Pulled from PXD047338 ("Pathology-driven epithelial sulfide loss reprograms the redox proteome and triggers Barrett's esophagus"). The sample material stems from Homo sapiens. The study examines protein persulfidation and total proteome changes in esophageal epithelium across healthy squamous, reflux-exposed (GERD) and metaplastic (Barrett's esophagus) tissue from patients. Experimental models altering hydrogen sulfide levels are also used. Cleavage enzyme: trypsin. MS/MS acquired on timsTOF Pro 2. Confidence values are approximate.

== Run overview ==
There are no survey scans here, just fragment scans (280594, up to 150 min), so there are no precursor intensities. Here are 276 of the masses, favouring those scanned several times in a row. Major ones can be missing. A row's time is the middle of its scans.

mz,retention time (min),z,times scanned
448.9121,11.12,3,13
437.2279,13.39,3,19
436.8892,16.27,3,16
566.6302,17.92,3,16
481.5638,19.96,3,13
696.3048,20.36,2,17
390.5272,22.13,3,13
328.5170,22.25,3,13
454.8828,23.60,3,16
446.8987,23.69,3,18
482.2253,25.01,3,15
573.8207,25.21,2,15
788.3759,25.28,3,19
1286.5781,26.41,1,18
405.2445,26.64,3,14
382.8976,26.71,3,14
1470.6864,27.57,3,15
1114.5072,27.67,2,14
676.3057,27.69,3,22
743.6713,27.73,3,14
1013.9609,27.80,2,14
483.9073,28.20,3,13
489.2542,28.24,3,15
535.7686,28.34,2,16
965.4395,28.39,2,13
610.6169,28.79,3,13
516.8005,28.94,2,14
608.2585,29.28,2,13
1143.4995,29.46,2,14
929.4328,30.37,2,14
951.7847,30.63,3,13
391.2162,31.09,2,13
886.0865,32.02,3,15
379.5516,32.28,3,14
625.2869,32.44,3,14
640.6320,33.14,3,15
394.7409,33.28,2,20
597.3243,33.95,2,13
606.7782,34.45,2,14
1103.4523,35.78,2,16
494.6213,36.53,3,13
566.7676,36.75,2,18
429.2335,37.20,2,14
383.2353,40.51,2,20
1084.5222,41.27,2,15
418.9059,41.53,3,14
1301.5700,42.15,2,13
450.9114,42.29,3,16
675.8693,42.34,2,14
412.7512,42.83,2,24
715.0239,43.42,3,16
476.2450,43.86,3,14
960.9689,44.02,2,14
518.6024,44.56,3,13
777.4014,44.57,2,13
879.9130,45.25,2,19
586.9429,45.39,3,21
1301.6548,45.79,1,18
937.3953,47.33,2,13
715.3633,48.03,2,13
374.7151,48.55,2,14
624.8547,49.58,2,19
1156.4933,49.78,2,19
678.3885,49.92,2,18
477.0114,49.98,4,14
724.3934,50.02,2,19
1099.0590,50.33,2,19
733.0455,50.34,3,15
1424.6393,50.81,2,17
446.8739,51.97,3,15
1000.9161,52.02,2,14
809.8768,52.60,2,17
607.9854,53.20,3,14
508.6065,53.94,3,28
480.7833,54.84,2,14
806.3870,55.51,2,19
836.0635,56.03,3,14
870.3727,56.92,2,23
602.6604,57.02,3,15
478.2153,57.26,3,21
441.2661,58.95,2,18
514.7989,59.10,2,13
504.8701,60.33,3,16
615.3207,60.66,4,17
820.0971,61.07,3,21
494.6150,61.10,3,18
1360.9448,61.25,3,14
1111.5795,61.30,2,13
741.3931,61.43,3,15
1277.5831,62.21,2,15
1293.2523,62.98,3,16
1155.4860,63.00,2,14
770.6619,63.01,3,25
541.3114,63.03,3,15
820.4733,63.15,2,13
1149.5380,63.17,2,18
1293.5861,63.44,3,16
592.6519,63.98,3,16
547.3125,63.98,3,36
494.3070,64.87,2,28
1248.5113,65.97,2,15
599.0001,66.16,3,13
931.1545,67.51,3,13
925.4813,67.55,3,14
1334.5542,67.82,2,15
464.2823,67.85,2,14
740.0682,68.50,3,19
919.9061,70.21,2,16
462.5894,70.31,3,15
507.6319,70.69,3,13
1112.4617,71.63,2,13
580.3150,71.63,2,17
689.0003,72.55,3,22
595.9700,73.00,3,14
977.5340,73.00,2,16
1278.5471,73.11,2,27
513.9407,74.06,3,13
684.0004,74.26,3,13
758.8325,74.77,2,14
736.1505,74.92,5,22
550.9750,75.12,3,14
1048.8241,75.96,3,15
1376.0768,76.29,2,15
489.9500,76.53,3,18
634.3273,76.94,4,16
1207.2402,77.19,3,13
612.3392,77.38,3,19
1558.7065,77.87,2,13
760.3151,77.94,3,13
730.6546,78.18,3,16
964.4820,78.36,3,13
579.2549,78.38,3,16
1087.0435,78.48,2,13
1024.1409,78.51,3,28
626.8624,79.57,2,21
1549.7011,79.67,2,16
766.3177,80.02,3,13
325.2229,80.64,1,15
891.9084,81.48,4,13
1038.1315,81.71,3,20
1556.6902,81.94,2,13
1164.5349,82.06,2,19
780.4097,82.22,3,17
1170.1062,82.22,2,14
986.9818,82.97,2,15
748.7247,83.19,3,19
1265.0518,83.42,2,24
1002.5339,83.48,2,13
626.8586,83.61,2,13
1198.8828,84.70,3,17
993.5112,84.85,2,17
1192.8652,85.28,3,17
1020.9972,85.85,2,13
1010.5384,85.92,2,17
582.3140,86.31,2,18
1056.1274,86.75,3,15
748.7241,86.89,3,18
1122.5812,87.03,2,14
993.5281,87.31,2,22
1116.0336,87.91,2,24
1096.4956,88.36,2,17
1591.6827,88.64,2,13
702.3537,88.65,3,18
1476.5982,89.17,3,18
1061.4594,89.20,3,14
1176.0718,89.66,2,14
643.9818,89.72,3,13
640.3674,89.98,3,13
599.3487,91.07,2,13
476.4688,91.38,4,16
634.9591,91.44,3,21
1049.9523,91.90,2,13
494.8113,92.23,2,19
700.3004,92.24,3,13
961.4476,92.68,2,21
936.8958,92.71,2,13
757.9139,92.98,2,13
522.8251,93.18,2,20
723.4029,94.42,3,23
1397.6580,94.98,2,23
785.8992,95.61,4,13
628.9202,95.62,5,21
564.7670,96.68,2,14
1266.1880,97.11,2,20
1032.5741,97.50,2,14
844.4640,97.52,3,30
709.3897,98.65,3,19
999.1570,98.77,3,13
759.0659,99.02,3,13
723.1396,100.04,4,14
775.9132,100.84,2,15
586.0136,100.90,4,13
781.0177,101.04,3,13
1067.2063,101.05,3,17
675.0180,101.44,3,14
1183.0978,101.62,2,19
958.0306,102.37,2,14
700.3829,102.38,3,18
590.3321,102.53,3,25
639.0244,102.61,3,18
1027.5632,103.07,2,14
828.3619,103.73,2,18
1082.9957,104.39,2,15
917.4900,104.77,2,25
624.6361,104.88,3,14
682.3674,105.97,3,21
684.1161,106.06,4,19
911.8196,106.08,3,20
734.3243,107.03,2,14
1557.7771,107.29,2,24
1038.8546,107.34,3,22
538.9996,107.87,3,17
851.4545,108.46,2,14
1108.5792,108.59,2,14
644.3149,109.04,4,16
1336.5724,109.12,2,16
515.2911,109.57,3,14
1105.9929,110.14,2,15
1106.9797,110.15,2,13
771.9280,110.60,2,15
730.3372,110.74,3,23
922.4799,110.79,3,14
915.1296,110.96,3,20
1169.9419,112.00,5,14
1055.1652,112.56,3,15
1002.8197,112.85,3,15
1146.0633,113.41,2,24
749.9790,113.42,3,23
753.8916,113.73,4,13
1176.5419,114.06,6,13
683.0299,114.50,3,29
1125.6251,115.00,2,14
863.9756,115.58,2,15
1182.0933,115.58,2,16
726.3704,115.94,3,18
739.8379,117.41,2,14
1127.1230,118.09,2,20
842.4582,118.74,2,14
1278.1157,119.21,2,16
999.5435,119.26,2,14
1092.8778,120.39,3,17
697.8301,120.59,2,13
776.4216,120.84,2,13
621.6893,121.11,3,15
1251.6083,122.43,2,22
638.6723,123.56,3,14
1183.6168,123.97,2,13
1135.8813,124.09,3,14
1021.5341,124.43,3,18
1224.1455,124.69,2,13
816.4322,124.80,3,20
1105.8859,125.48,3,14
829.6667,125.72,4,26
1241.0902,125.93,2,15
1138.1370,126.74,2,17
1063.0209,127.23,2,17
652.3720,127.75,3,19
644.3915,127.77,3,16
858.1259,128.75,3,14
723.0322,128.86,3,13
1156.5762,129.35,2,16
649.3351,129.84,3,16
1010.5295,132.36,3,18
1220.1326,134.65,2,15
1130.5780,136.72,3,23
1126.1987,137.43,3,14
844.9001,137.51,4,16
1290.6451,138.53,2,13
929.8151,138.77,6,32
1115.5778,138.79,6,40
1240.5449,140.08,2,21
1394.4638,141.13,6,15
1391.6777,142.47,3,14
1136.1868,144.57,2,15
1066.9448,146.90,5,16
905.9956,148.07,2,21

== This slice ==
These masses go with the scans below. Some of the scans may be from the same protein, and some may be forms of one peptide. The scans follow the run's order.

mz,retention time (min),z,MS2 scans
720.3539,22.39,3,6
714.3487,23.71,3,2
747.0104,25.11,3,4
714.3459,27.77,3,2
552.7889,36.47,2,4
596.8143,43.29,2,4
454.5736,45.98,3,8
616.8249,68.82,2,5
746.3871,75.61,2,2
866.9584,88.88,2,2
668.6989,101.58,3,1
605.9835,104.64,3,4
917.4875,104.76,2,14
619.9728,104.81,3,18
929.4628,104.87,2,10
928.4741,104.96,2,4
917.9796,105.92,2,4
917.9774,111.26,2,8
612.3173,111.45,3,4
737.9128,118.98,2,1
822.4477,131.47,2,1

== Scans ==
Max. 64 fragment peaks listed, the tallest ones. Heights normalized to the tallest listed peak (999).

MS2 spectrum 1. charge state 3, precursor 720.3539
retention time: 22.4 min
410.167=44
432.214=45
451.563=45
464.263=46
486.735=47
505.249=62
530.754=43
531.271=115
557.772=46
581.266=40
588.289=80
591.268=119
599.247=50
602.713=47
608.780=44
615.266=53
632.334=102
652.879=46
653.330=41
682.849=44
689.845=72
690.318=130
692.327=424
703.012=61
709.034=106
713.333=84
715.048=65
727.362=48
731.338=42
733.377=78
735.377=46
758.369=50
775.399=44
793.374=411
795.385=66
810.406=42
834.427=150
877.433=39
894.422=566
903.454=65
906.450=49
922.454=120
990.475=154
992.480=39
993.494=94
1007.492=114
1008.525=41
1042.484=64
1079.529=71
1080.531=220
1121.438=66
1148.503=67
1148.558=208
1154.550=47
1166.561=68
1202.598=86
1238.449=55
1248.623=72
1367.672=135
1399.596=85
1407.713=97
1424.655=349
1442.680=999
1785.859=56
What each peak is: [(692.327, "y7"), (793.374, "y8 +T"), (894.422, "y9 +T"), (993.494, "y10 +V"), (1080.531, "y11 +S"), (432.214, "b4"), (632.334, "b6 +VT"), (733.377, "b7 +T"), (834.427, "b8 +T"), (1079.529, "b11 +SSA"), (1166.561, "b12 +S"), (903.454, "b9-H2O"), (990.475, "b10-H2O"), (1148.558, "b12-H2O")]
Likeliest peptide: RSTSVTTTSSASVTTTSNASGR (confidence 0.90)
Source protein: Keratin, type I cytoskeletal 13 (KRT13, P13646) (or a close relative), a common contaminant

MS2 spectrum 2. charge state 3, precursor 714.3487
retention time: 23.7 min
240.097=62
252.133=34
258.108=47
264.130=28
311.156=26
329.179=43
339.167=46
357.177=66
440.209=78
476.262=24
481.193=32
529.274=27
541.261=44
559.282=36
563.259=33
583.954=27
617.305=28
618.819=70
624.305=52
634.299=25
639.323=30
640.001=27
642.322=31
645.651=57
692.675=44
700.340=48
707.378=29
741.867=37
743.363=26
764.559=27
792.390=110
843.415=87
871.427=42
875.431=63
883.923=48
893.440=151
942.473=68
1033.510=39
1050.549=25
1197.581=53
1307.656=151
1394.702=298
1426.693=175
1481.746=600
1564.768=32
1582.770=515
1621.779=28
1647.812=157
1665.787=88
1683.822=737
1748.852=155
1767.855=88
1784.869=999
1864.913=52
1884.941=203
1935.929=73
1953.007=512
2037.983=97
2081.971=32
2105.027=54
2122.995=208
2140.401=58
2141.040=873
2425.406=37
What each peak is: [(618.819, "y12 2+"), (1307.656, "y13 +A"), (1394.702, "y14 +S"), (1481.746, "y15 +S"), (1582.770, "y16 +T"), (1683.822, "y17 +T"), (1784.869, "y18 +T"), (942.473, "y19 2+ +V"), (258.108, "b3 +STS(-h2o)"), (357.177, "b4 +V"), (559.282, "b6 +TT"), (1033.510, "y10-NH3"), (1564.768, "y16-H2O"), (1665.787, "y17-H2O"), (1767.855, "y18-NH3"), (883.923, "y18-H2O 2+"), (1935.929, "y20-NH3"), (240.097, "b3-H2O"), (339.167, "b4-H2O"), (440.209, "b5-H2O"), (541.261, "b6-H2O"), (329.179, "a4"), (2141.040, "precursor")]
Likeliest peptide: STS(-h2o)VTTTSSASVTTTSNASGRR (confidence 0.15); else ST(-h2o)SVTTTSSASVTTTSNASGRR (confidence 0.15); else S(-h2o)TSVTTTSSASVTTTSNASGRR (confidence 0.10)
The fragments leave the site open.
Source protein: Keratin, type I cytoskeletal 13 (KRT13, P13646) (or a close relative), a common contaminant, if the peptide is right

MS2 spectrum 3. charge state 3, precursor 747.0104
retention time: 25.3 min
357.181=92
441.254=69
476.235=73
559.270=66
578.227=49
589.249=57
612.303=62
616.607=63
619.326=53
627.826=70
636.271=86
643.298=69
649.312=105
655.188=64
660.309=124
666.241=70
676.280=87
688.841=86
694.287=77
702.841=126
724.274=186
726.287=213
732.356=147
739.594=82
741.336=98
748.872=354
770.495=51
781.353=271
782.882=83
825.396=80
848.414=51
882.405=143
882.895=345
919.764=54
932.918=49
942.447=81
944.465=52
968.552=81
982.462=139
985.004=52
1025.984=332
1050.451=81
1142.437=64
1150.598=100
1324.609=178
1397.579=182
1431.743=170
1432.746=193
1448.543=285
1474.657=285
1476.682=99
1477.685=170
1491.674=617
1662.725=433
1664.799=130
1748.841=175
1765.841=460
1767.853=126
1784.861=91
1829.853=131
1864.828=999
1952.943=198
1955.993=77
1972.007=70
What each peak is: [(1474.657, "y14"), (781.353, "y15 2+ +S"), (1662.725, "y16 +T"), (882.405, "y17 2+ +T"), (1864.828, "y18 +T"), (932.918, "y18 2+"), (982.462, "y19 2+ +V"), (1025.984, "y20 2+ +S"), (476.235, "b5"), (688.841, "y14-H3PO4 2+"), (732.356, "y15-H3PO4 2+"), (782.882, "y16-H3PO4 2+"), (1952.943, "y20-H3PO4"), (357.181, "b4-H2O"), (559.270, "b6-H2O"), (660.309, "b7-H2O"), (741.336, "precursor-NH3 3+")]
Likeliest peptide: STSVTTTSSASVTTTSNAS(ph)GRR (confidence 0.20); else STSVTTTSSASVTTTS(ph)NASGRR (confidence 0.20); else STSVTTTSSAS(ph)VTTTSNASGRR (confidence 0.10); else STSVTTTSSASVTTT(ph)SNASGRR (confidence 0.10)
The fragments leave the site open.
Source protein: Keratin, type I cytoskeletal 13 (KRT13, P13646) (or a close relative), a common contaminant, if the peptide is right

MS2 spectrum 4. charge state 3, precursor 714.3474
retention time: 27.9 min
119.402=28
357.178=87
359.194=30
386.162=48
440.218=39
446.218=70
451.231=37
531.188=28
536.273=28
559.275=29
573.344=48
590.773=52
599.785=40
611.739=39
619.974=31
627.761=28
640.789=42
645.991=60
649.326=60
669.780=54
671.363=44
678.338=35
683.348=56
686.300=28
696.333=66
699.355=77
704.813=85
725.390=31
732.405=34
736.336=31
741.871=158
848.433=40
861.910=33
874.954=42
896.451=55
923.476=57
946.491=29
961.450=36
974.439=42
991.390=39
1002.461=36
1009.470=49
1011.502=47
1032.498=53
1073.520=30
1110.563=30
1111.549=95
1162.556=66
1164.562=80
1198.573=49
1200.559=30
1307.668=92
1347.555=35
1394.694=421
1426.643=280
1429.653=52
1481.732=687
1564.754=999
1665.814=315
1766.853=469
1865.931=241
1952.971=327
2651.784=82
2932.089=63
What each peak is: [(848.433, "y8"), (1307.668, "y13"), (1394.694, "y14 +S"), (1481.732, "y15 +S"), (1564.754, "y16 +T(-h2o)"), (1665.814, "y17 +T"), (1766.853, "y18 +T"), (1865.931, "y19 +V"), (1952.971, "y20 +S"), (357.178, "b4-H2O"), (559.275, "b6-H2O"), (974.439, "b11-H2O"), (1073.520, "b12-H2O"), (359.194, "int(ASVT)")]
Likeliest peptide: STSVTTT(-h2o)SSASVTTTSNASGRR (confidence 0.10); else STSVTTTS(-h2o)SASVTTTSNASGRR (confidence 0.05); else STSVT(-h2o)TTSSASVTTTSNASGRR (confidence 0.05); else STSVTTTSS(-h2o)ASVTTTSNASGRR (confidence 0.05)
The fragments leave the site open.
Source protein: Keratin, type I cytoskeletal 13 (KRT13, P13646) (or a close relative), a common contaminant, if the peptide is right

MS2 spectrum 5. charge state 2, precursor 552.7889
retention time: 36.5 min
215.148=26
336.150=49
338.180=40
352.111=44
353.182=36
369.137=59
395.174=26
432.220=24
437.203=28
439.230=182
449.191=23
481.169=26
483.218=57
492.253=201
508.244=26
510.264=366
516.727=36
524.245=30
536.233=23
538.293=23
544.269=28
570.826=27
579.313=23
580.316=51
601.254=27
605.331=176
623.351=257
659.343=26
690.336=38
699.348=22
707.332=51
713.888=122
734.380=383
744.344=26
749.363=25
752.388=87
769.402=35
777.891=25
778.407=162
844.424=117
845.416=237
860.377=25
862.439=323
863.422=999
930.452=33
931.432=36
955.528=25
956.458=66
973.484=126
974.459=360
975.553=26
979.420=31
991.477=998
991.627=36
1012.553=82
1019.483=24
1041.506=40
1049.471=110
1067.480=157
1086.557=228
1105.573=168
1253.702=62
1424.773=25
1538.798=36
What each peak is: [(338.180, "y2 +YR"), (439.230, "y3 +T"), (510.264, "y4 +A"), (623.351, "y5 +I"), (734.380, "y6 +E(-h2o)"), (862.439, "y7 +Q"), (991.477, "y8 +E"), (930.452, "b8"), (492.253, "y4-H2O"), (605.331, "y5-H2O"), (844.424, "y7-H2O"), (845.416, "y7-NH3"), (974.459, "y8-NH3"), (353.182, "b3-H2O"), (544.269, "precursor-NH3 2+"), (369.137, "int(EQE(-h2o))")]
Likeliest peptide: LEQE(-h2o)IATYR (confidence 0.80)
Source protein: Keratin, type I cytoskeletal 13 (KRT13, P13646) (or a close relative), a common contaminant, if the peptide is right

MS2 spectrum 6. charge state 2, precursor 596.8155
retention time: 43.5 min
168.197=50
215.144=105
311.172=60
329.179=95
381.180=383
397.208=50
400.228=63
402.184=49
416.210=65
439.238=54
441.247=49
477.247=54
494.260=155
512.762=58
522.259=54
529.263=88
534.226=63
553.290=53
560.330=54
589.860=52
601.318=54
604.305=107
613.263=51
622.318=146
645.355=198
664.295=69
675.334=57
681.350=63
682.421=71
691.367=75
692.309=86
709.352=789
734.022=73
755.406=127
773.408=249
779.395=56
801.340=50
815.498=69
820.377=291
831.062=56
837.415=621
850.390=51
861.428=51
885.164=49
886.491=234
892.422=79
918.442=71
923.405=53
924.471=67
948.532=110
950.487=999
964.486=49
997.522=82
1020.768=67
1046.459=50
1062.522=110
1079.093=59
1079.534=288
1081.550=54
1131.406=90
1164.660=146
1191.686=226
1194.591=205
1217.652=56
What each peak is: [(381.180, "y3 +SM(ox)K"), (494.260, "y4 +L"), (622.318, "y5 +Q"), (709.352, "y6 +S"), (837.415, "y7 +Q"), (950.487, "y8 +L"), (1079.534, "y9 +E"), (604.305, "y5-H2O"), (645.355, "y6-CH4SO"), (773.408, "y7-CH4SO"), (820.377, "y7-NH3"), (886.491, "y8-CH4SO"), (1062.522, "y9-NH3"), (553.290, "b5-H2O"), (681.350, "b6-H2O"), (311.172, "int(LQS-H2O)"), (329.179, "int(LQS)"), (416.210, "int(SQLS)")]
Likeliest peptide: IELQSQLSM(ox)K (confidence 0.99)
Source protein: Keratin, type I cytoskeletal 13 (KRT13, P13646) (or a close relative), a common contaminant

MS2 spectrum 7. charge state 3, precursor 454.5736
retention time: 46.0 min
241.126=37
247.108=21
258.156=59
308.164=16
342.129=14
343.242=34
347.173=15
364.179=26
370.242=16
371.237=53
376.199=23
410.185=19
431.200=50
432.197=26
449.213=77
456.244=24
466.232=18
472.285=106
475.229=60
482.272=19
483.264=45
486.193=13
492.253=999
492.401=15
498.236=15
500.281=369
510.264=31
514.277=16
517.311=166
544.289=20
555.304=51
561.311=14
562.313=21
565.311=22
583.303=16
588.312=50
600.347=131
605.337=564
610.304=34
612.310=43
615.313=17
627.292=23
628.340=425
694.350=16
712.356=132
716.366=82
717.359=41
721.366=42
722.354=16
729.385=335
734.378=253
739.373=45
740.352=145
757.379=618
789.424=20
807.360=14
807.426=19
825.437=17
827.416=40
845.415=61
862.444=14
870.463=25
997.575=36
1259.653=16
What each peak is: [(492.253, "y4"), (605.337, "y5 +I"), (734.378, "y6 +E"), (862.444, "y7 +Q"), (258.156, "b2 +TR"), (371.237, "b3 +L"), (500.281, "b4 +E"), (628.340, "b5 +Q"), (757.379, "b6 +E"), (870.463, "b7 +I"), (475.229, "y4-NH3"), (588.312, "y5-NH3"), (716.366, "y6-H2O"), (717.359, "y6-NH3"), (845.415, "y7-NH3"), (241.126, "b2-NH3"), (482.272, "b4-H2O"), (739.373, "b6-H2O"), (740.352, "b6-NH3"), (343.242, "a3"), (472.285, "a4"), (600.347, "a5"), (729.385, "a6"), (247.108, "int(T(-h2o)Y)")]
Likeliest peptide: TRLEQEIAT(-h2o)YR (confidence 0.85)
Source protein: Keratin, type I cytoskeletal 13 (KRT13, P13646) (or a close relative), a common contaminant

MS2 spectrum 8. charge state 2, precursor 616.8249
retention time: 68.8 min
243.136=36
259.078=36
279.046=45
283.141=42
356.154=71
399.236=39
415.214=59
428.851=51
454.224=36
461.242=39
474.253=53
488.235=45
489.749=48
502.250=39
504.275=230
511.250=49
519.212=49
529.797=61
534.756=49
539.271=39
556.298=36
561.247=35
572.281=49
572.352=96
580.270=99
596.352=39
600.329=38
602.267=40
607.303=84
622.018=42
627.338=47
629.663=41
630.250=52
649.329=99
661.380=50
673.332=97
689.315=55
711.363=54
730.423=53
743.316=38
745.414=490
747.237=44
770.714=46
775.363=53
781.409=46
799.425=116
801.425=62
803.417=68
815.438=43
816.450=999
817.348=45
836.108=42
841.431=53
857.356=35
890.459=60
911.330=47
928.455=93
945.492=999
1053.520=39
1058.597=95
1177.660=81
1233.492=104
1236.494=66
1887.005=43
What each peak is: [(504.275, "y4"), (745.414, "y6 +QL"), (816.450, "y7 +A"), (945.492, "y8 +E"), (1058.597, "y9 +I"), (529.797, "y9 2+"), (488.235, "b5"), (399.236, "y3-H2O"), (600.329, "y5-NH3"), (799.425, "y7-NH3"), (928.455, "y8-NH3"), (711.363, "b7-H2O")]
Likeliest peptide: SSIEAQLSELR (confidence 0.99)
Source protein: Keratin, type I cytoskeletal 13 (KRT13, P13646) (or a close relative), a common contaminant

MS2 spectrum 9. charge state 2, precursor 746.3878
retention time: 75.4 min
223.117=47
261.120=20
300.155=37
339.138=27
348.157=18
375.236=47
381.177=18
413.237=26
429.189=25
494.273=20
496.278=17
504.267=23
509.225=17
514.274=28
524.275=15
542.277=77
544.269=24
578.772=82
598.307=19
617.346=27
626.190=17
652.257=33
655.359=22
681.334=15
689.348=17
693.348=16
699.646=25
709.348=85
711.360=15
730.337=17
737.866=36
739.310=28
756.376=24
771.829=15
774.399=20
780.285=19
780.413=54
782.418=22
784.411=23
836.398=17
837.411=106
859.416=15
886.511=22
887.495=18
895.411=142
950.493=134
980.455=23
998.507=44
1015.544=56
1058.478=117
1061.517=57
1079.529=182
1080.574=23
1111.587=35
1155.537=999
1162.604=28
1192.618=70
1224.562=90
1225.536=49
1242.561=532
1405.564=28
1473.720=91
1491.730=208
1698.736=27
Compared with scan 6, this peptide measures about 299.14 Da heavier. Recurring here: scan 6's y3, y6, y7, y8 and y9.
What each peak is: [(381.177, "y3 +SM(ox)K"), (709.348, "y6 +SQL"), (837.411, "y7 +Q"), (950.493, "y8 +L"), (1079.529, "y9 +E"), (1192.618, "y10 +I"), (300.155, "b3 +GLE"), (413.237, "b4 +I"), (542.277, "b5 +E"), (655.359, "b6 +L"), (998.507, "b9 +QSQ"), (1111.587, "b10 +L"), (1061.517, "y9-H2O"), (524.275, "b5-H2O"), (737.866, "precursor-NH3 2+"), (348.157, "int(LSM(ox))")]
Likeliest peptide: GLEIELQSQLSM(ox)K (confidence 0.99)
Source protein: Keratin, type I cytoskeletal 13 (KRT13, P13646) (or a close relative), a common contaminant

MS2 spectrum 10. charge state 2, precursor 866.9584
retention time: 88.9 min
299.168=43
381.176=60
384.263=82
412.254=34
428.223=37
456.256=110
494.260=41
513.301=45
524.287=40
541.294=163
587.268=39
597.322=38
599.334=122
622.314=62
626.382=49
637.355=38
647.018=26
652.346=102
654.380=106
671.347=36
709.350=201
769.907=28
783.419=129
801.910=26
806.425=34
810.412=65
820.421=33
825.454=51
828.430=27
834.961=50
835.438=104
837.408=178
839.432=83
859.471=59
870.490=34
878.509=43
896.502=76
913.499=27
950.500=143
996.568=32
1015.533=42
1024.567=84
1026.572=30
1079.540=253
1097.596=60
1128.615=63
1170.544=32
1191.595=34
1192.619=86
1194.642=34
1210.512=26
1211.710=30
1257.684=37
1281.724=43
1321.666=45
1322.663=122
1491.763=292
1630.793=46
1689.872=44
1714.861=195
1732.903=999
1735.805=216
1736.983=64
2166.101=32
What each peak is: [(381.176, "y3 +SM(ox)K"), (494.260, "y4 +L"), (622.314, "y5 +Q"), (709.350, "y6 +S"), (837.408, "y7 +Q"), (950.500, "y8 +L"), (1079.540, "y9 +E"), (1192.619, "y10 +I"), (1321.666, "y11 +E"), (1491.763, "y13 +GL"), (810.412, "y14 2+ +Q"), (299.168, "b3 +LQG"), (412.254, "b4 +L"), (541.294, "b5 +E"), (654.380, "b6 +I"), (783.419, "b7 +E"), (896.502, "b8 +L"), (1024.567, "b9 +Q"), (1015.533, "y9-CH4SO"), (1128.615, "y10-CH4SO"), (801.910, "y14-NH3 2+"), (637.355, "b6-NH3"), (513.301, "a5"), (626.382, "a6"), (996.568, "a9"), (834.961, "precursor-CH4SO 2+"), (1732.903, "precursor")]
Likeliest peptide: LQGLEIELQSQLSM(ox)K (confidence 0.50); else IQGLEIELQSQLSM(ox)K (confidence 0.50)
These differ only by I and L, which have the same mass.
Source protein: Keratin, type I cytoskeletal 13 (KRT13, P13646) (or a close relative), a common contaminant

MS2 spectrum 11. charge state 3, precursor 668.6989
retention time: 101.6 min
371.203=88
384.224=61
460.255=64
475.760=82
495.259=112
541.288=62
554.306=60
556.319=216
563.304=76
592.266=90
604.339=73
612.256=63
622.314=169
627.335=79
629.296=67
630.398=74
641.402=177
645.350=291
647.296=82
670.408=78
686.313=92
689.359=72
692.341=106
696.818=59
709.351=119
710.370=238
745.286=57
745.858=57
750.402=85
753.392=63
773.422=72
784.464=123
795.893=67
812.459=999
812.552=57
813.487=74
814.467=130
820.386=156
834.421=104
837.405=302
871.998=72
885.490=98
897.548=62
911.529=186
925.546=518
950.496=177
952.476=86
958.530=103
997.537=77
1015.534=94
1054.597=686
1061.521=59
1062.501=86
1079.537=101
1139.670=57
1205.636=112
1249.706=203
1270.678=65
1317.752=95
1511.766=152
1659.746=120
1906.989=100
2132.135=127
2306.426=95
What each peak is: [(622.314, "y5"), (709.351, "y6 +S"), (837.405, "y7 +Q"), (950.496, "y8 +L"), (1079.537, "y9 +E"), (753.392, "y13 2+"), (556.319, "b5"), (812.459, "b7 +LE(me)"), (925.546, "b8 +I"), (1054.597, "b9 +E"), (645.350, "y6-CH4SO"), (820.386, "y7-NH3"), (1015.534, "y9-CH4SO"), (1061.521, "y9-H2O"), (1062.501, "y9-NH3"), (784.464, "a7"), (897.548, "a8")]
Likeliest peptide: RTLQGLE(me)IELQSQLSM(ox)K (confidence 0.45); else RTIQGLE(me)IELQSQLSM(ox)K (confidence 0.45)
These differ only by I and L, which have the same mass.
Source protein: Keratin, type I cytoskeletal 13 (KRT13, P13646) (or a close relative), a common contaminant

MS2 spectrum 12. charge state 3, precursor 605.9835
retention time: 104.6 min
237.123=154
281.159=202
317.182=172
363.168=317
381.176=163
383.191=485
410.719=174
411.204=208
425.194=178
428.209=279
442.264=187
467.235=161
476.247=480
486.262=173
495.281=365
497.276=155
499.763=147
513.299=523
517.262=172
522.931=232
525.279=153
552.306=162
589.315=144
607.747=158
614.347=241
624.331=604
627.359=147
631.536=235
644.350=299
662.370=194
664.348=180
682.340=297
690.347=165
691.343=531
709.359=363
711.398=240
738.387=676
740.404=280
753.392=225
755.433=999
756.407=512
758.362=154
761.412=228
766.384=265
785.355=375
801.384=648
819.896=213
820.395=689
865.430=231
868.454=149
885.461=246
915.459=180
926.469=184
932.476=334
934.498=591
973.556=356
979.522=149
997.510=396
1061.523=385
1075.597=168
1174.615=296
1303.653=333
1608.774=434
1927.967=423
What each peak is: no ion series assigned
Likeliest peptide: unknown

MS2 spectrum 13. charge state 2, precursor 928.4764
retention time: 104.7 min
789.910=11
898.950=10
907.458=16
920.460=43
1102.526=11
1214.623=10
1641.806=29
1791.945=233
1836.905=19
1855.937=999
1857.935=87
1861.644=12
What each peak is: [(1214.623, "y10"), (1641.806, "y14"), (1855.937, "precursor")]
Likeliest peptide: TLQGLEIELQSQLSM(ox)K, carrying a sodium ion in place of a proton (+21.982 Da) at an undetermined site (confidence 0.20); else TIQGLEIELQSQLSM(ox)K with a sodium ion in place of a proton (+21.982 Da) (unlocalised) (confidence 0.20)
These differ only by I and L, which have the same mass.
Source protein: Keratin, type I cytoskeletal 13 (KRT13, P13646) (or a close relative), a common contaminant, if the peptide is right

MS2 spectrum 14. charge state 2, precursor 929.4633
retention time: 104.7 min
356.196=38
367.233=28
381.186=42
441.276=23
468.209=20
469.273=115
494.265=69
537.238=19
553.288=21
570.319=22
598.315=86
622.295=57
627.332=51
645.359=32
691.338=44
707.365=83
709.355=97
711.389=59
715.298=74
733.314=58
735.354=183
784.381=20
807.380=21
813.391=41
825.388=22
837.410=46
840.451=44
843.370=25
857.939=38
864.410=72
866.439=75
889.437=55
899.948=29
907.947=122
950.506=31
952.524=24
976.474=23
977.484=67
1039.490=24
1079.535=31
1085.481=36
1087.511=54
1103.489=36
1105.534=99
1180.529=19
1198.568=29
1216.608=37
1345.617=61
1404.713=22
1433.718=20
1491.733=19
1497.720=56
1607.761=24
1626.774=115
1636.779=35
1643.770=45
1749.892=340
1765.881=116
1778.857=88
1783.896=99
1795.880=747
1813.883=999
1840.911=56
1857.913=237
What each peak is: [(381.186, "y3 +SM(ox)K"), (494.265, "y4 +L"), (709.355, "y6 +SQ"), (837.410, "y7 +Q"), (950.506, "y8 +L"), (1079.535, "y9 +E"), (1345.617, "y11 +E(al)I"), (1643.770, "y14 +QGL"), (645.359, "y6-CH4SO"), (691.338, "y6-H2O"), (1497.720, "y13-H2O"), (1626.774, "y14-NH3"), (813.391, "y14-H2O 2+"), (1857.913, "precursor")]
Likeliest peptide: TLQGLEIELQSQLSM(ox)K + an aluminium ion in place of three protons (+23.958 Da) (site open) (confidence 0.20); else TIQGLEIELQSQLSM(ox)K with an aluminium ion in place of three protons (+23.958 Da) (unlocalised) (confidence 0.20)
These differ only by I and L, which have the same mass.
Source protein: Keratin, type I cytoskeletal 13 (KRT13, P13646) (or a close relative), a common contaminant, if the peptide is right

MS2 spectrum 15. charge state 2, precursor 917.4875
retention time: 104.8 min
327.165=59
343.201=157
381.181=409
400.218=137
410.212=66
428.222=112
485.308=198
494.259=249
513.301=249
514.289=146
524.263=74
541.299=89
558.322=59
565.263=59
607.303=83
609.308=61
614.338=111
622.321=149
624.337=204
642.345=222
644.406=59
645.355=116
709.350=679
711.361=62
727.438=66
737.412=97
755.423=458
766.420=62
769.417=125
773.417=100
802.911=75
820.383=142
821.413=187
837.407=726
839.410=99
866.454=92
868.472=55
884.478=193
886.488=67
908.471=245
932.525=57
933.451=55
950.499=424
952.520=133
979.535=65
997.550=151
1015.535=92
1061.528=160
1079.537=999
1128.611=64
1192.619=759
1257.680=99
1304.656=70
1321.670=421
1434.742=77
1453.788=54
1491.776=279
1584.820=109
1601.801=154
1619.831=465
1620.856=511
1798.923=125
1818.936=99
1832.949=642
What each peak is: [(381.181, "y3 +SM(ox)K"), (494.259, "y4 +L"), (622.321, "y5 +Q"), (709.350, "y6 +S"), (837.407, "y7 +Q"), (950.499, "y8 +L"), (1079.537, "y9 +E"), (1192.619, "y10 +I"), (1321.670, "y11 +E"), (1434.742, "y12 +L"), (1491.776, "y13 +G"), (1619.831, "y14 +Q"), (343.201, "b3 +TLQ"), (400.218, "b4 +G"), (513.301, "b5 +L"), (642.345, "b6 +E"), (755.423, "b7 +I"), (884.478, "b8 +E"), (997.550, "b9 +L"), (1453.788, "b13"), (558.322, "y5-CH4SO"), (645.355, "y6-CH4SO"), (773.417, "y7-CH4SO"), (820.383, "y7-NH3"), (1015.535, "y9-CH4SO"), (1061.528, "y9-H2O"), (1304.656, "y11-NH3"), (1601.801, "y14-H2O"), (624.337, "b6-H2O"), (737.412, "b7-H2O"), (866.454, "b8-H2O"), (979.535, "b9-H2O"), (485.308, "a5"), (727.438, "a7"), (908.471, "precursor-H2O 2+")]
Likeliest peptide: TLQGLEIELQSQLSM(ox)K (confidence 0.50); else TIQGLEIELQSQLSM(ox)K (confidence 0.50)
These differ only by I and L, which have the same mass.
Source protein: Keratin, type I cytoskeletal 13 (KRT13, P13646) (or a close relative), a common contaminant

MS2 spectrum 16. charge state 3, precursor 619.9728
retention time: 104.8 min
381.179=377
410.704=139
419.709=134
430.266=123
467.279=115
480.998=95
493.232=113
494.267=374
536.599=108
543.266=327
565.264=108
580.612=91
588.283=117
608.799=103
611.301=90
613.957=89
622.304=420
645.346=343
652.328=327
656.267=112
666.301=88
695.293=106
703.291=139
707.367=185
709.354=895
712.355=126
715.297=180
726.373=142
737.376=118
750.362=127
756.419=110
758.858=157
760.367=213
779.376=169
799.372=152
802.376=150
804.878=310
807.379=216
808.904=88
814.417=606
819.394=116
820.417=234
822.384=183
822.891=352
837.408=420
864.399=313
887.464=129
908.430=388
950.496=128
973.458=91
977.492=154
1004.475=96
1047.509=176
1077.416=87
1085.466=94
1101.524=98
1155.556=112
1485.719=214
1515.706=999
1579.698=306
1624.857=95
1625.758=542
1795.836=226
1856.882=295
What each peak is: [(381.179, "y3 +SM(ox)K"), (494.267, "y4 +L"), (709.354, "y6 +SQ"), (837.408, "y7 +Q"), (950.496, "y8 +L"), (1515.706, "y13"), (822.384, "y14 2+ +Q"), (666.301, "b6"), (779.376, "b7 +I"), (908.430, "b8 +E"), (430.266, "y4-CH4SO"), (819.394, "y7-H2O"), (410.704, "y7-NH3 2+"), (1625.758, "y14-H2O"), (1004.475, "b9-NH3"), (822.891, "y14 2+ isotope")]
Likeliest peptide: TLQGLEIELQSQLSM(ox)K plus an aluminium ion in place of three protons (+23.958 Da), site not determined (confidence 0.45); else TIQGLEIELQSQLSM(ox)K + an aluminium ion in place of three protons (+23.958 Da) (site open) (confidence 0.45)
These differ only by I and L, which have the same mass.
Source protein: Keratin, type I cytoskeletal 13 (KRT13, P13646) (or a close relative), a common contaminant

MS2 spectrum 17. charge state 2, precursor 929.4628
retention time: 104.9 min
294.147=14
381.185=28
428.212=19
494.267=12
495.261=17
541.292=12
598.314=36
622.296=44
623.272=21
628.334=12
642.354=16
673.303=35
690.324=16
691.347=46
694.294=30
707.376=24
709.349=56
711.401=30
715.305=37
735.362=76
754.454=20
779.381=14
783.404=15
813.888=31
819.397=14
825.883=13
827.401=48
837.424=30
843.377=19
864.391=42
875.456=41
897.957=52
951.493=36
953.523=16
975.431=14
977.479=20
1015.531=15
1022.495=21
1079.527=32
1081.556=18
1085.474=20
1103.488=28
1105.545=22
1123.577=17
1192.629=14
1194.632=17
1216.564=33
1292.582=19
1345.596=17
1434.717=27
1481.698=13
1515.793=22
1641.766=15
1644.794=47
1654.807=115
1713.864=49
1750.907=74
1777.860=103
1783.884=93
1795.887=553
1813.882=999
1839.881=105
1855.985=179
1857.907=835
What each peak is: [(294.147, "y2 +M(ox)K"), (381.185, "y3 +S"), (494.267, "y4 +L"), (709.349, "y6 +SQ"), (837.424, "y7 +Q"), (1103.488, "y9 +E(al)L"), (1216.564, "y10 +I"), (673.303, "y11 2+ +E"), (642.354, "b6"), (691.347, "y6-H2O"), (819.397, "y7-H2O"), (1085.474, "y9-H2O"), (813.888, "y14-NH3 2+"), (1857.907, "precursor")]
Likeliest peptide: TLQGLEIELQSQLSM(ox)K with an aluminium ion in place of three protons (+23.958 Da) (unlocalised) (confidence 0.20); else TIQGLEIELQSQLSM(ox)K, carrying an aluminium ion in place of three protons (+23.958 Da) at an undetermined site (confidence 0.20)
These differ only by I and L, which have the same mass.
Source protein: Keratin, type I cytoskeletal 13 (KRT13, P13646) (or a close relative), a common contaminant, if the peptide is right

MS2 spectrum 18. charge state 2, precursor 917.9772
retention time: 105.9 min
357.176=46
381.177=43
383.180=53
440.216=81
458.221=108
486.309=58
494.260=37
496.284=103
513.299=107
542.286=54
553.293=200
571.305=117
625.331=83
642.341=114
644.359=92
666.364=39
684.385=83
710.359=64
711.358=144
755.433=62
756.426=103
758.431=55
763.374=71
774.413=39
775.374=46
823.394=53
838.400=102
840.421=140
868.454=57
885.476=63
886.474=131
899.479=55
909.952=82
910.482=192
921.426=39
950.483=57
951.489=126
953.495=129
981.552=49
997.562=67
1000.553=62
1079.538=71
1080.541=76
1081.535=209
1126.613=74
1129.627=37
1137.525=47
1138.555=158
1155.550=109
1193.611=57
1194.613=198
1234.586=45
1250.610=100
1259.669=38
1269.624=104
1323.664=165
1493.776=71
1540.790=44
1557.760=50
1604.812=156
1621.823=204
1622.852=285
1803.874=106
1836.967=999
What each peak is: [(381.177, "y3 +SM(ox)K"), (494.260, "y4 +L"), (838.400, "y7 +Q(deam)SQ"), (951.489, "y8 +L"), (1080.541, "y9 +E"), (1193.611, "y10 +I"), (513.299, "b5"), (642.341, "b6 +E"), (755.433, "b7 +I"), (997.562, "b9 +EL"), (1126.613, "b10 +Q(deam)"), (496.284, "b5-NH3"), (625.331, "b6-NH3"), (1323.664, "b12-H2O")]
Likeliest peptide: TLQGLEIELQ(deam)SQLSM(ox)K (confidence 0.40); else TIQGLEIELQ(deam)SQLSM(ox)K (confidence 0.40); else TLQGLEIELQSQ(deam)LSM(ox)K (confidence 0.10)
Source protein: Keratin, type I cytoskeletal 13 (KRT13, P13646) (or a close relative), a common contaminant

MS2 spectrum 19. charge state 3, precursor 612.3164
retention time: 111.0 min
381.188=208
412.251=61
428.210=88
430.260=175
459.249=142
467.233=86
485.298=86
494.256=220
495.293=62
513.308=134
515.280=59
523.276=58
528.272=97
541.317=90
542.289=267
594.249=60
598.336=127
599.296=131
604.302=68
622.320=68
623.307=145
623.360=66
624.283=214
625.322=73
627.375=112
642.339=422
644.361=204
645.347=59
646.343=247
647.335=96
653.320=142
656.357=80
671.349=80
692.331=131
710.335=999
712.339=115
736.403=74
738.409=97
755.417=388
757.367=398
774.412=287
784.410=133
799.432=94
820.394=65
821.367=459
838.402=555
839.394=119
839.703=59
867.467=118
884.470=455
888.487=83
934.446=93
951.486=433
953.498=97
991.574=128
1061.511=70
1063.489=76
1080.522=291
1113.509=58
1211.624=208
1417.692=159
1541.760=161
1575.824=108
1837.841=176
What each peak is: [(494.256, "y4"), (623.307, "y5 +Q(deam)"), (710.335, "y6 +S"), (838.402, "y7 +Q"), (951.486, "y8 +L"), (1080.522, "y9 +E"), (867.467, "y15 2+"), (513.308, "b5"), (642.339, "b6 +E"), (755.417, "b7 +I"), (884.470, "b8 +E"), (646.343, "y6-CH4SO"), (692.331, "y6-H2O"), (820.394, "y7-H2O"), (821.367, "y7-NH3"), (934.446, "y8-NH3"), (467.233, "y8-H2O 2+"), (1063.489, "y9-NH3"), (653.320, "y11-NH3 2+"), (495.293, "b5-H2O"), (625.322, "b6-NH3"), (738.409, "b7-NH3"), (428.210, "int(QGLE)")]
Likeliest peptide: TLQGLEIELQSQ(deam)LSM(ox)K (confidence 0.50); else TIQGLEIELQSQ(deam)LSM(ox)K (confidence 0.50)
These differ only by I and L, which have the same mass.
Source protein: Keratin, type I cytoskeletal 13 (KRT13, P13646) (or a close relative), a common contaminant

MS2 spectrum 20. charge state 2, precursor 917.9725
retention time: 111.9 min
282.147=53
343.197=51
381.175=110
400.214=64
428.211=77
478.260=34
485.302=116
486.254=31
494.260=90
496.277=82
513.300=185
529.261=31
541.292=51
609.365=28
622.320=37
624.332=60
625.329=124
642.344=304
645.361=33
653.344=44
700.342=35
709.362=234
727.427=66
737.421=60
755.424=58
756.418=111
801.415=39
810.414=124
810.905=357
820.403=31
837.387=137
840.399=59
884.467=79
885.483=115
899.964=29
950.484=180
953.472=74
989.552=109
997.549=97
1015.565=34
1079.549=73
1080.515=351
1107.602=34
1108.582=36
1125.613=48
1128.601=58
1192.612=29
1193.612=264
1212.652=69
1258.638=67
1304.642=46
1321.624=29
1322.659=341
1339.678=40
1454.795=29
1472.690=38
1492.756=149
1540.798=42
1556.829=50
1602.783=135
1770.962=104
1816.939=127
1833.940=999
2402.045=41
Compared with scan 6, this peptide measures about 642.31 Da heavier. The peaks in common include scan 6's y3, y4, y5 and y6.
What each peak is: [(381.175, "y3 +SM(ox)K"), (494.260, "y4 +L"), (622.320, "y5 +Q"), (709.362, "y6 +S"), (1080.515, "y9 +ELQ(deam)"), (1193.612, "y10 +I"), (1322.659, "y11 +E"), (1492.756, "y13 +GL"), (810.905, "y14 2+ +Q"), (343.197, "b3 +TLQ"), (400.214, "b4 +G"), (513.300, "b5 +L"), (642.344, "b6 +E"), (755.424, "b7 +I"), (884.467, "b8 +E"), (997.549, "b9 +L"), (1454.795, "b13"), (1258.638, "y11-CH4SO"), (1304.642, "y11-H2O"), (1602.783, "y14-H2O"), (496.277, "b5-NH3"), (624.332, "b6-H2O"), (625.329, "b6-NH3"), (737.421, "b7-H2O"), (1108.582, "b10-H2O"), (485.302, "a5"), (727.427, "a7"), (428.211, "int(QGLE)")]
Likeliest peptide: TLQGLEIELQ(deam)SQLSM(ox)K (confidence 0.85); else TLQGLEIELQSQ(deam)LSM(ox)K (confidence 0.05); else TIQGLEIELQSQ(deam)LSM(ox)K (confidence 0.05)
Source protein: Keratin, type I cytoskeletal 13 (KRT13, P13646) (or a close relative), a common contaminant

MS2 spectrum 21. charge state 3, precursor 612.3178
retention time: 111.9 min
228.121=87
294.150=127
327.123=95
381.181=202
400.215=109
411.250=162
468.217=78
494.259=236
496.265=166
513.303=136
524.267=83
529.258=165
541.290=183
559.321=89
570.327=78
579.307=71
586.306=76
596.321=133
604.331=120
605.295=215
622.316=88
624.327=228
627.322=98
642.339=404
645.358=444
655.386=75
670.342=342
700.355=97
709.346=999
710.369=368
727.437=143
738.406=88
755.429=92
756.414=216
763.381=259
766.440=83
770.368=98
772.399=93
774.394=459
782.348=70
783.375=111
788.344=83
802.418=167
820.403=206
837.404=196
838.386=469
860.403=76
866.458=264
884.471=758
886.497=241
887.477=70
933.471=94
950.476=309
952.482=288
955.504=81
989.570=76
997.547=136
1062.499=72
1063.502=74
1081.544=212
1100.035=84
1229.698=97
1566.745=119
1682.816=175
What each peak is: [(294.150, "y2 +M(ox)K"), (381.181, "y3 +S"), (494.259, "y4 +L"), (622.316, "y5 +Q"), (709.346, "y6 +S"), (838.386, "y7 +Q(deam)"), (400.215, "b4"), (513.303, "b5 +L"), (642.339, "b6 +E"), (755.429, "b7 +I"), (884.471, "b8 +E"), (997.547, "b9 +L"), (605.295, "y5-NH3"), (774.394, "y7-CH4SO"), (887.477, "y8-CH4SO"), (933.471, "y8-H2O"), (1062.499, "y9-H2O"), (1063.502, "y9-NH3"), (496.265, "b5-NH3"), (624.327, "b6-H2O"), (738.406, "b7-NH3"), (866.458, "b8-H2O")]
Likeliest peptide: TLQGLEIELQ(deam)SQLSM(ox)K (confidence 0.40); else TIQGLEIELQ(deam)SQLSM(ox)K (confidence 0.40); else TLQGLEIELQSQLSM(ox)K isolated at M+1 (confidence 0.15)
Source protein: Keratin, type I cytoskeletal 13 (KRT13, P13646) (or a close relative), a common contaminant

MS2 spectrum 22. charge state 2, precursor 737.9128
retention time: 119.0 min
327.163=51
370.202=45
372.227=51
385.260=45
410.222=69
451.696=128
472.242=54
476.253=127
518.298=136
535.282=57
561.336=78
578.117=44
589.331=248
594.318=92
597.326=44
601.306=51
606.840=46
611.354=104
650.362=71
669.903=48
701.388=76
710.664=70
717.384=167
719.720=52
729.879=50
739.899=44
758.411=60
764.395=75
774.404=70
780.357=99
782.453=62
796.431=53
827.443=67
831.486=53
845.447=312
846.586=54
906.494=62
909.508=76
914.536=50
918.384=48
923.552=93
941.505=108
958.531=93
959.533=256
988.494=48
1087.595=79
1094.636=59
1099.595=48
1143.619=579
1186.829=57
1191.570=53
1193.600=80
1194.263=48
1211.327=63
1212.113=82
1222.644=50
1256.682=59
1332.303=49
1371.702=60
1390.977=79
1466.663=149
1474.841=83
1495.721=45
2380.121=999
What each peak is: [(476.253, "b4"), (589.331, "b5 +L"), (717.384, "b6 +Q"), (845.447, "b7 +Q"), (958.531, "b8 +I"), (1143.619, "b10 +QG"), (1256.682, "b11 +L"), (827.443, "b7-H2O"), (941.505, "b8-NH3"), (561.336, "a5")]
Likeliest peptide: YALQLQQIQGLIS (confidence 0.99)
Source protein: Keratin, type I cytoskeletal 13 (KRT13, P13646) (or a close relative), a common contaminant

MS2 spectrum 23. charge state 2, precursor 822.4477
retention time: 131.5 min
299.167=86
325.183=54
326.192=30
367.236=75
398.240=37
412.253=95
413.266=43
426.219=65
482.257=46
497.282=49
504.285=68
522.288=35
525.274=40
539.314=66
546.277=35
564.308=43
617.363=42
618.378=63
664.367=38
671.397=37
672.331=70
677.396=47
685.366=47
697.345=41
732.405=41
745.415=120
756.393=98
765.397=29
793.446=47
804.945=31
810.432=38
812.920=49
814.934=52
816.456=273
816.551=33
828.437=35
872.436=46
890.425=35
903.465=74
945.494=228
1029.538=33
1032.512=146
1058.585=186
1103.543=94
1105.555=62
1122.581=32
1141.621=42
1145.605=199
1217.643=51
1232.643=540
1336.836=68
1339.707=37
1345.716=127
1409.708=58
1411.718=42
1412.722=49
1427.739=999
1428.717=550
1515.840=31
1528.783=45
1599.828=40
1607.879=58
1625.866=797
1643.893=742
Against scan 8, the neutral mass is about 411.25 Da heavier. Recurring here: that scan's y4, y6, y7, y8 and y9.
What each peak is: [(504.285, "y4"), (617.363, "y5 +L"), (745.415, "y6 +Q"), (816.456, "y7 +A"), (945.494, "y8 +E"), (1058.585, "y9 +I"), (1145.605, "y10 +S"), (1232.643, "y11 +S"), (1345.716, "y12 +I"), (1515.840, "y14 +GL"), (299.167, "b3 +QGL"), (412.253, "b4 +I"), (828.437, "b8"), (564.308, "y10-H2O 2+"), (664.367, "y12-H2O 2+"), (482.257, "b5-NH3"), (810.432, "b8-H2O"), (1643.893, "precursor")]
Likeliest peptide: QGLISSIEAQLSELR (confidence 0.99)
Source protein: Keratin, type I cytoskeletal 13 (KRT13, P13646) (or a close relative), a common contaminant

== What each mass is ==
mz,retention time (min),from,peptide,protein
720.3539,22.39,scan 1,RSTSVTTTSSASVTTTSNASGR,"KRT13 (or a close relative), a contaminant"
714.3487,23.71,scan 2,STS(-h2o)VTTTSSASVTTTSNASGRR (only a guess),"KRT13 (or a close relative), a contaminant, if the peptide is right"
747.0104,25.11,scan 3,STSVTTTSSASVTTTSNAS(ph)GRR (only a guess),"KRT13 (or a close relative), a contaminant, if the peptide is right"
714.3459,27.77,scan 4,STSVTTT(-h2o)SSASVTTTSNASGRR (only a guess),"KRT13 (or a close relative), a contaminant, if the peptide is right"
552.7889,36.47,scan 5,LEQE(-h2o)IATYR (uncertain),"KRT13 (or a close relative), a contaminant, if the peptide is right"
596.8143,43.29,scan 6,IELQSQLSM(ox)K,"KRT13 (or a close relative), a contaminant"
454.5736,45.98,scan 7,TRLEQEIAT(-h2o)YR,"KRT13 (or a close relative), a contaminant"
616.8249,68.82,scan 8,SSIEAQLSELR,"KRT13 (or a close relative), a contaminant"
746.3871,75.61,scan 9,GLEIELQSQLSM(ox)K,"KRT13 (or a close relative), a contaminant"
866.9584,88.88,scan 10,LQGLEIELQSQLSM(ox)K (I or L uncertain),"KRT13 (or a close relative), a contaminant"
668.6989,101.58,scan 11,RTLQGLE(me)IELQSQLSM(ox)K (I or L uncertain),"KRT13 (or a close relative), a contaminant"
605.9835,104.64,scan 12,unlabelled,-
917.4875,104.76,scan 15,TLQGLEIELQSQLSM(ox)K (I or L uncertain),"KRT13 (or a close relative), a contaminant"
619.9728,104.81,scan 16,TLQGLEIELQSQLSM(ox)K with an aluminium ion in place of three protons (+23.958 Da); the site is not settled (I or L uncertain),"KRT13 (or a close relative), a contaminant"
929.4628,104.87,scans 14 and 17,"TLQGLEIELQSQLSM(ox)K plus an aluminium ion in place of three protons (+23.958 Da), site not determined (only a guess)","KRT13 (or a close relative), a contaminant, if the peptide is right"
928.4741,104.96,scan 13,"TLQGLEIELQSQLSM(ox)K plus a sodium ion in place of a proton (+21.982 Da), site not determined (only a guess)","KRT13 (or a close relative), a contaminant, if the peptide is right"
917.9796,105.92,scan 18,TLQGLEIELQ(deam)SQLSM(ox)K (site uncertain),"KRT13 (or a close relative), a contaminant"
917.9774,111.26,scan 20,TLQGLEIELQ(deam)SQLSM(ox)K (site uncertain),"KRT13 (or a close relative), a contaminant"
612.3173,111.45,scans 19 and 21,TLQGLEIELQSQ(deam)LSM(ox)K (I or L uncertain),"KRT13 (or a close relative), a contaminant"
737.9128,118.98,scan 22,YALQLQQIQGLIS,"KRT13 (or a close relative), a contaminant"
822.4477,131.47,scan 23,QGLISSIEAQLSELR,"KRT13 (or a close relative), a contaminant"

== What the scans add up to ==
- Scans 1, 6, 7, 8, 9, 10, 11, 15, 16, 18, 19, 20, 21, 22 and 23: 10 peptides of Keratin, type I cytoskeletal 13 (KRT13, P13646), a common contaminant. These scans cover residues 326-342, 356-378, 396-406 and 429-450 of its 458 residues. 6 of the peptides could also come from a close relative. Scans 2, 3, 4, 5, 13, 14 and 17 may belong here too.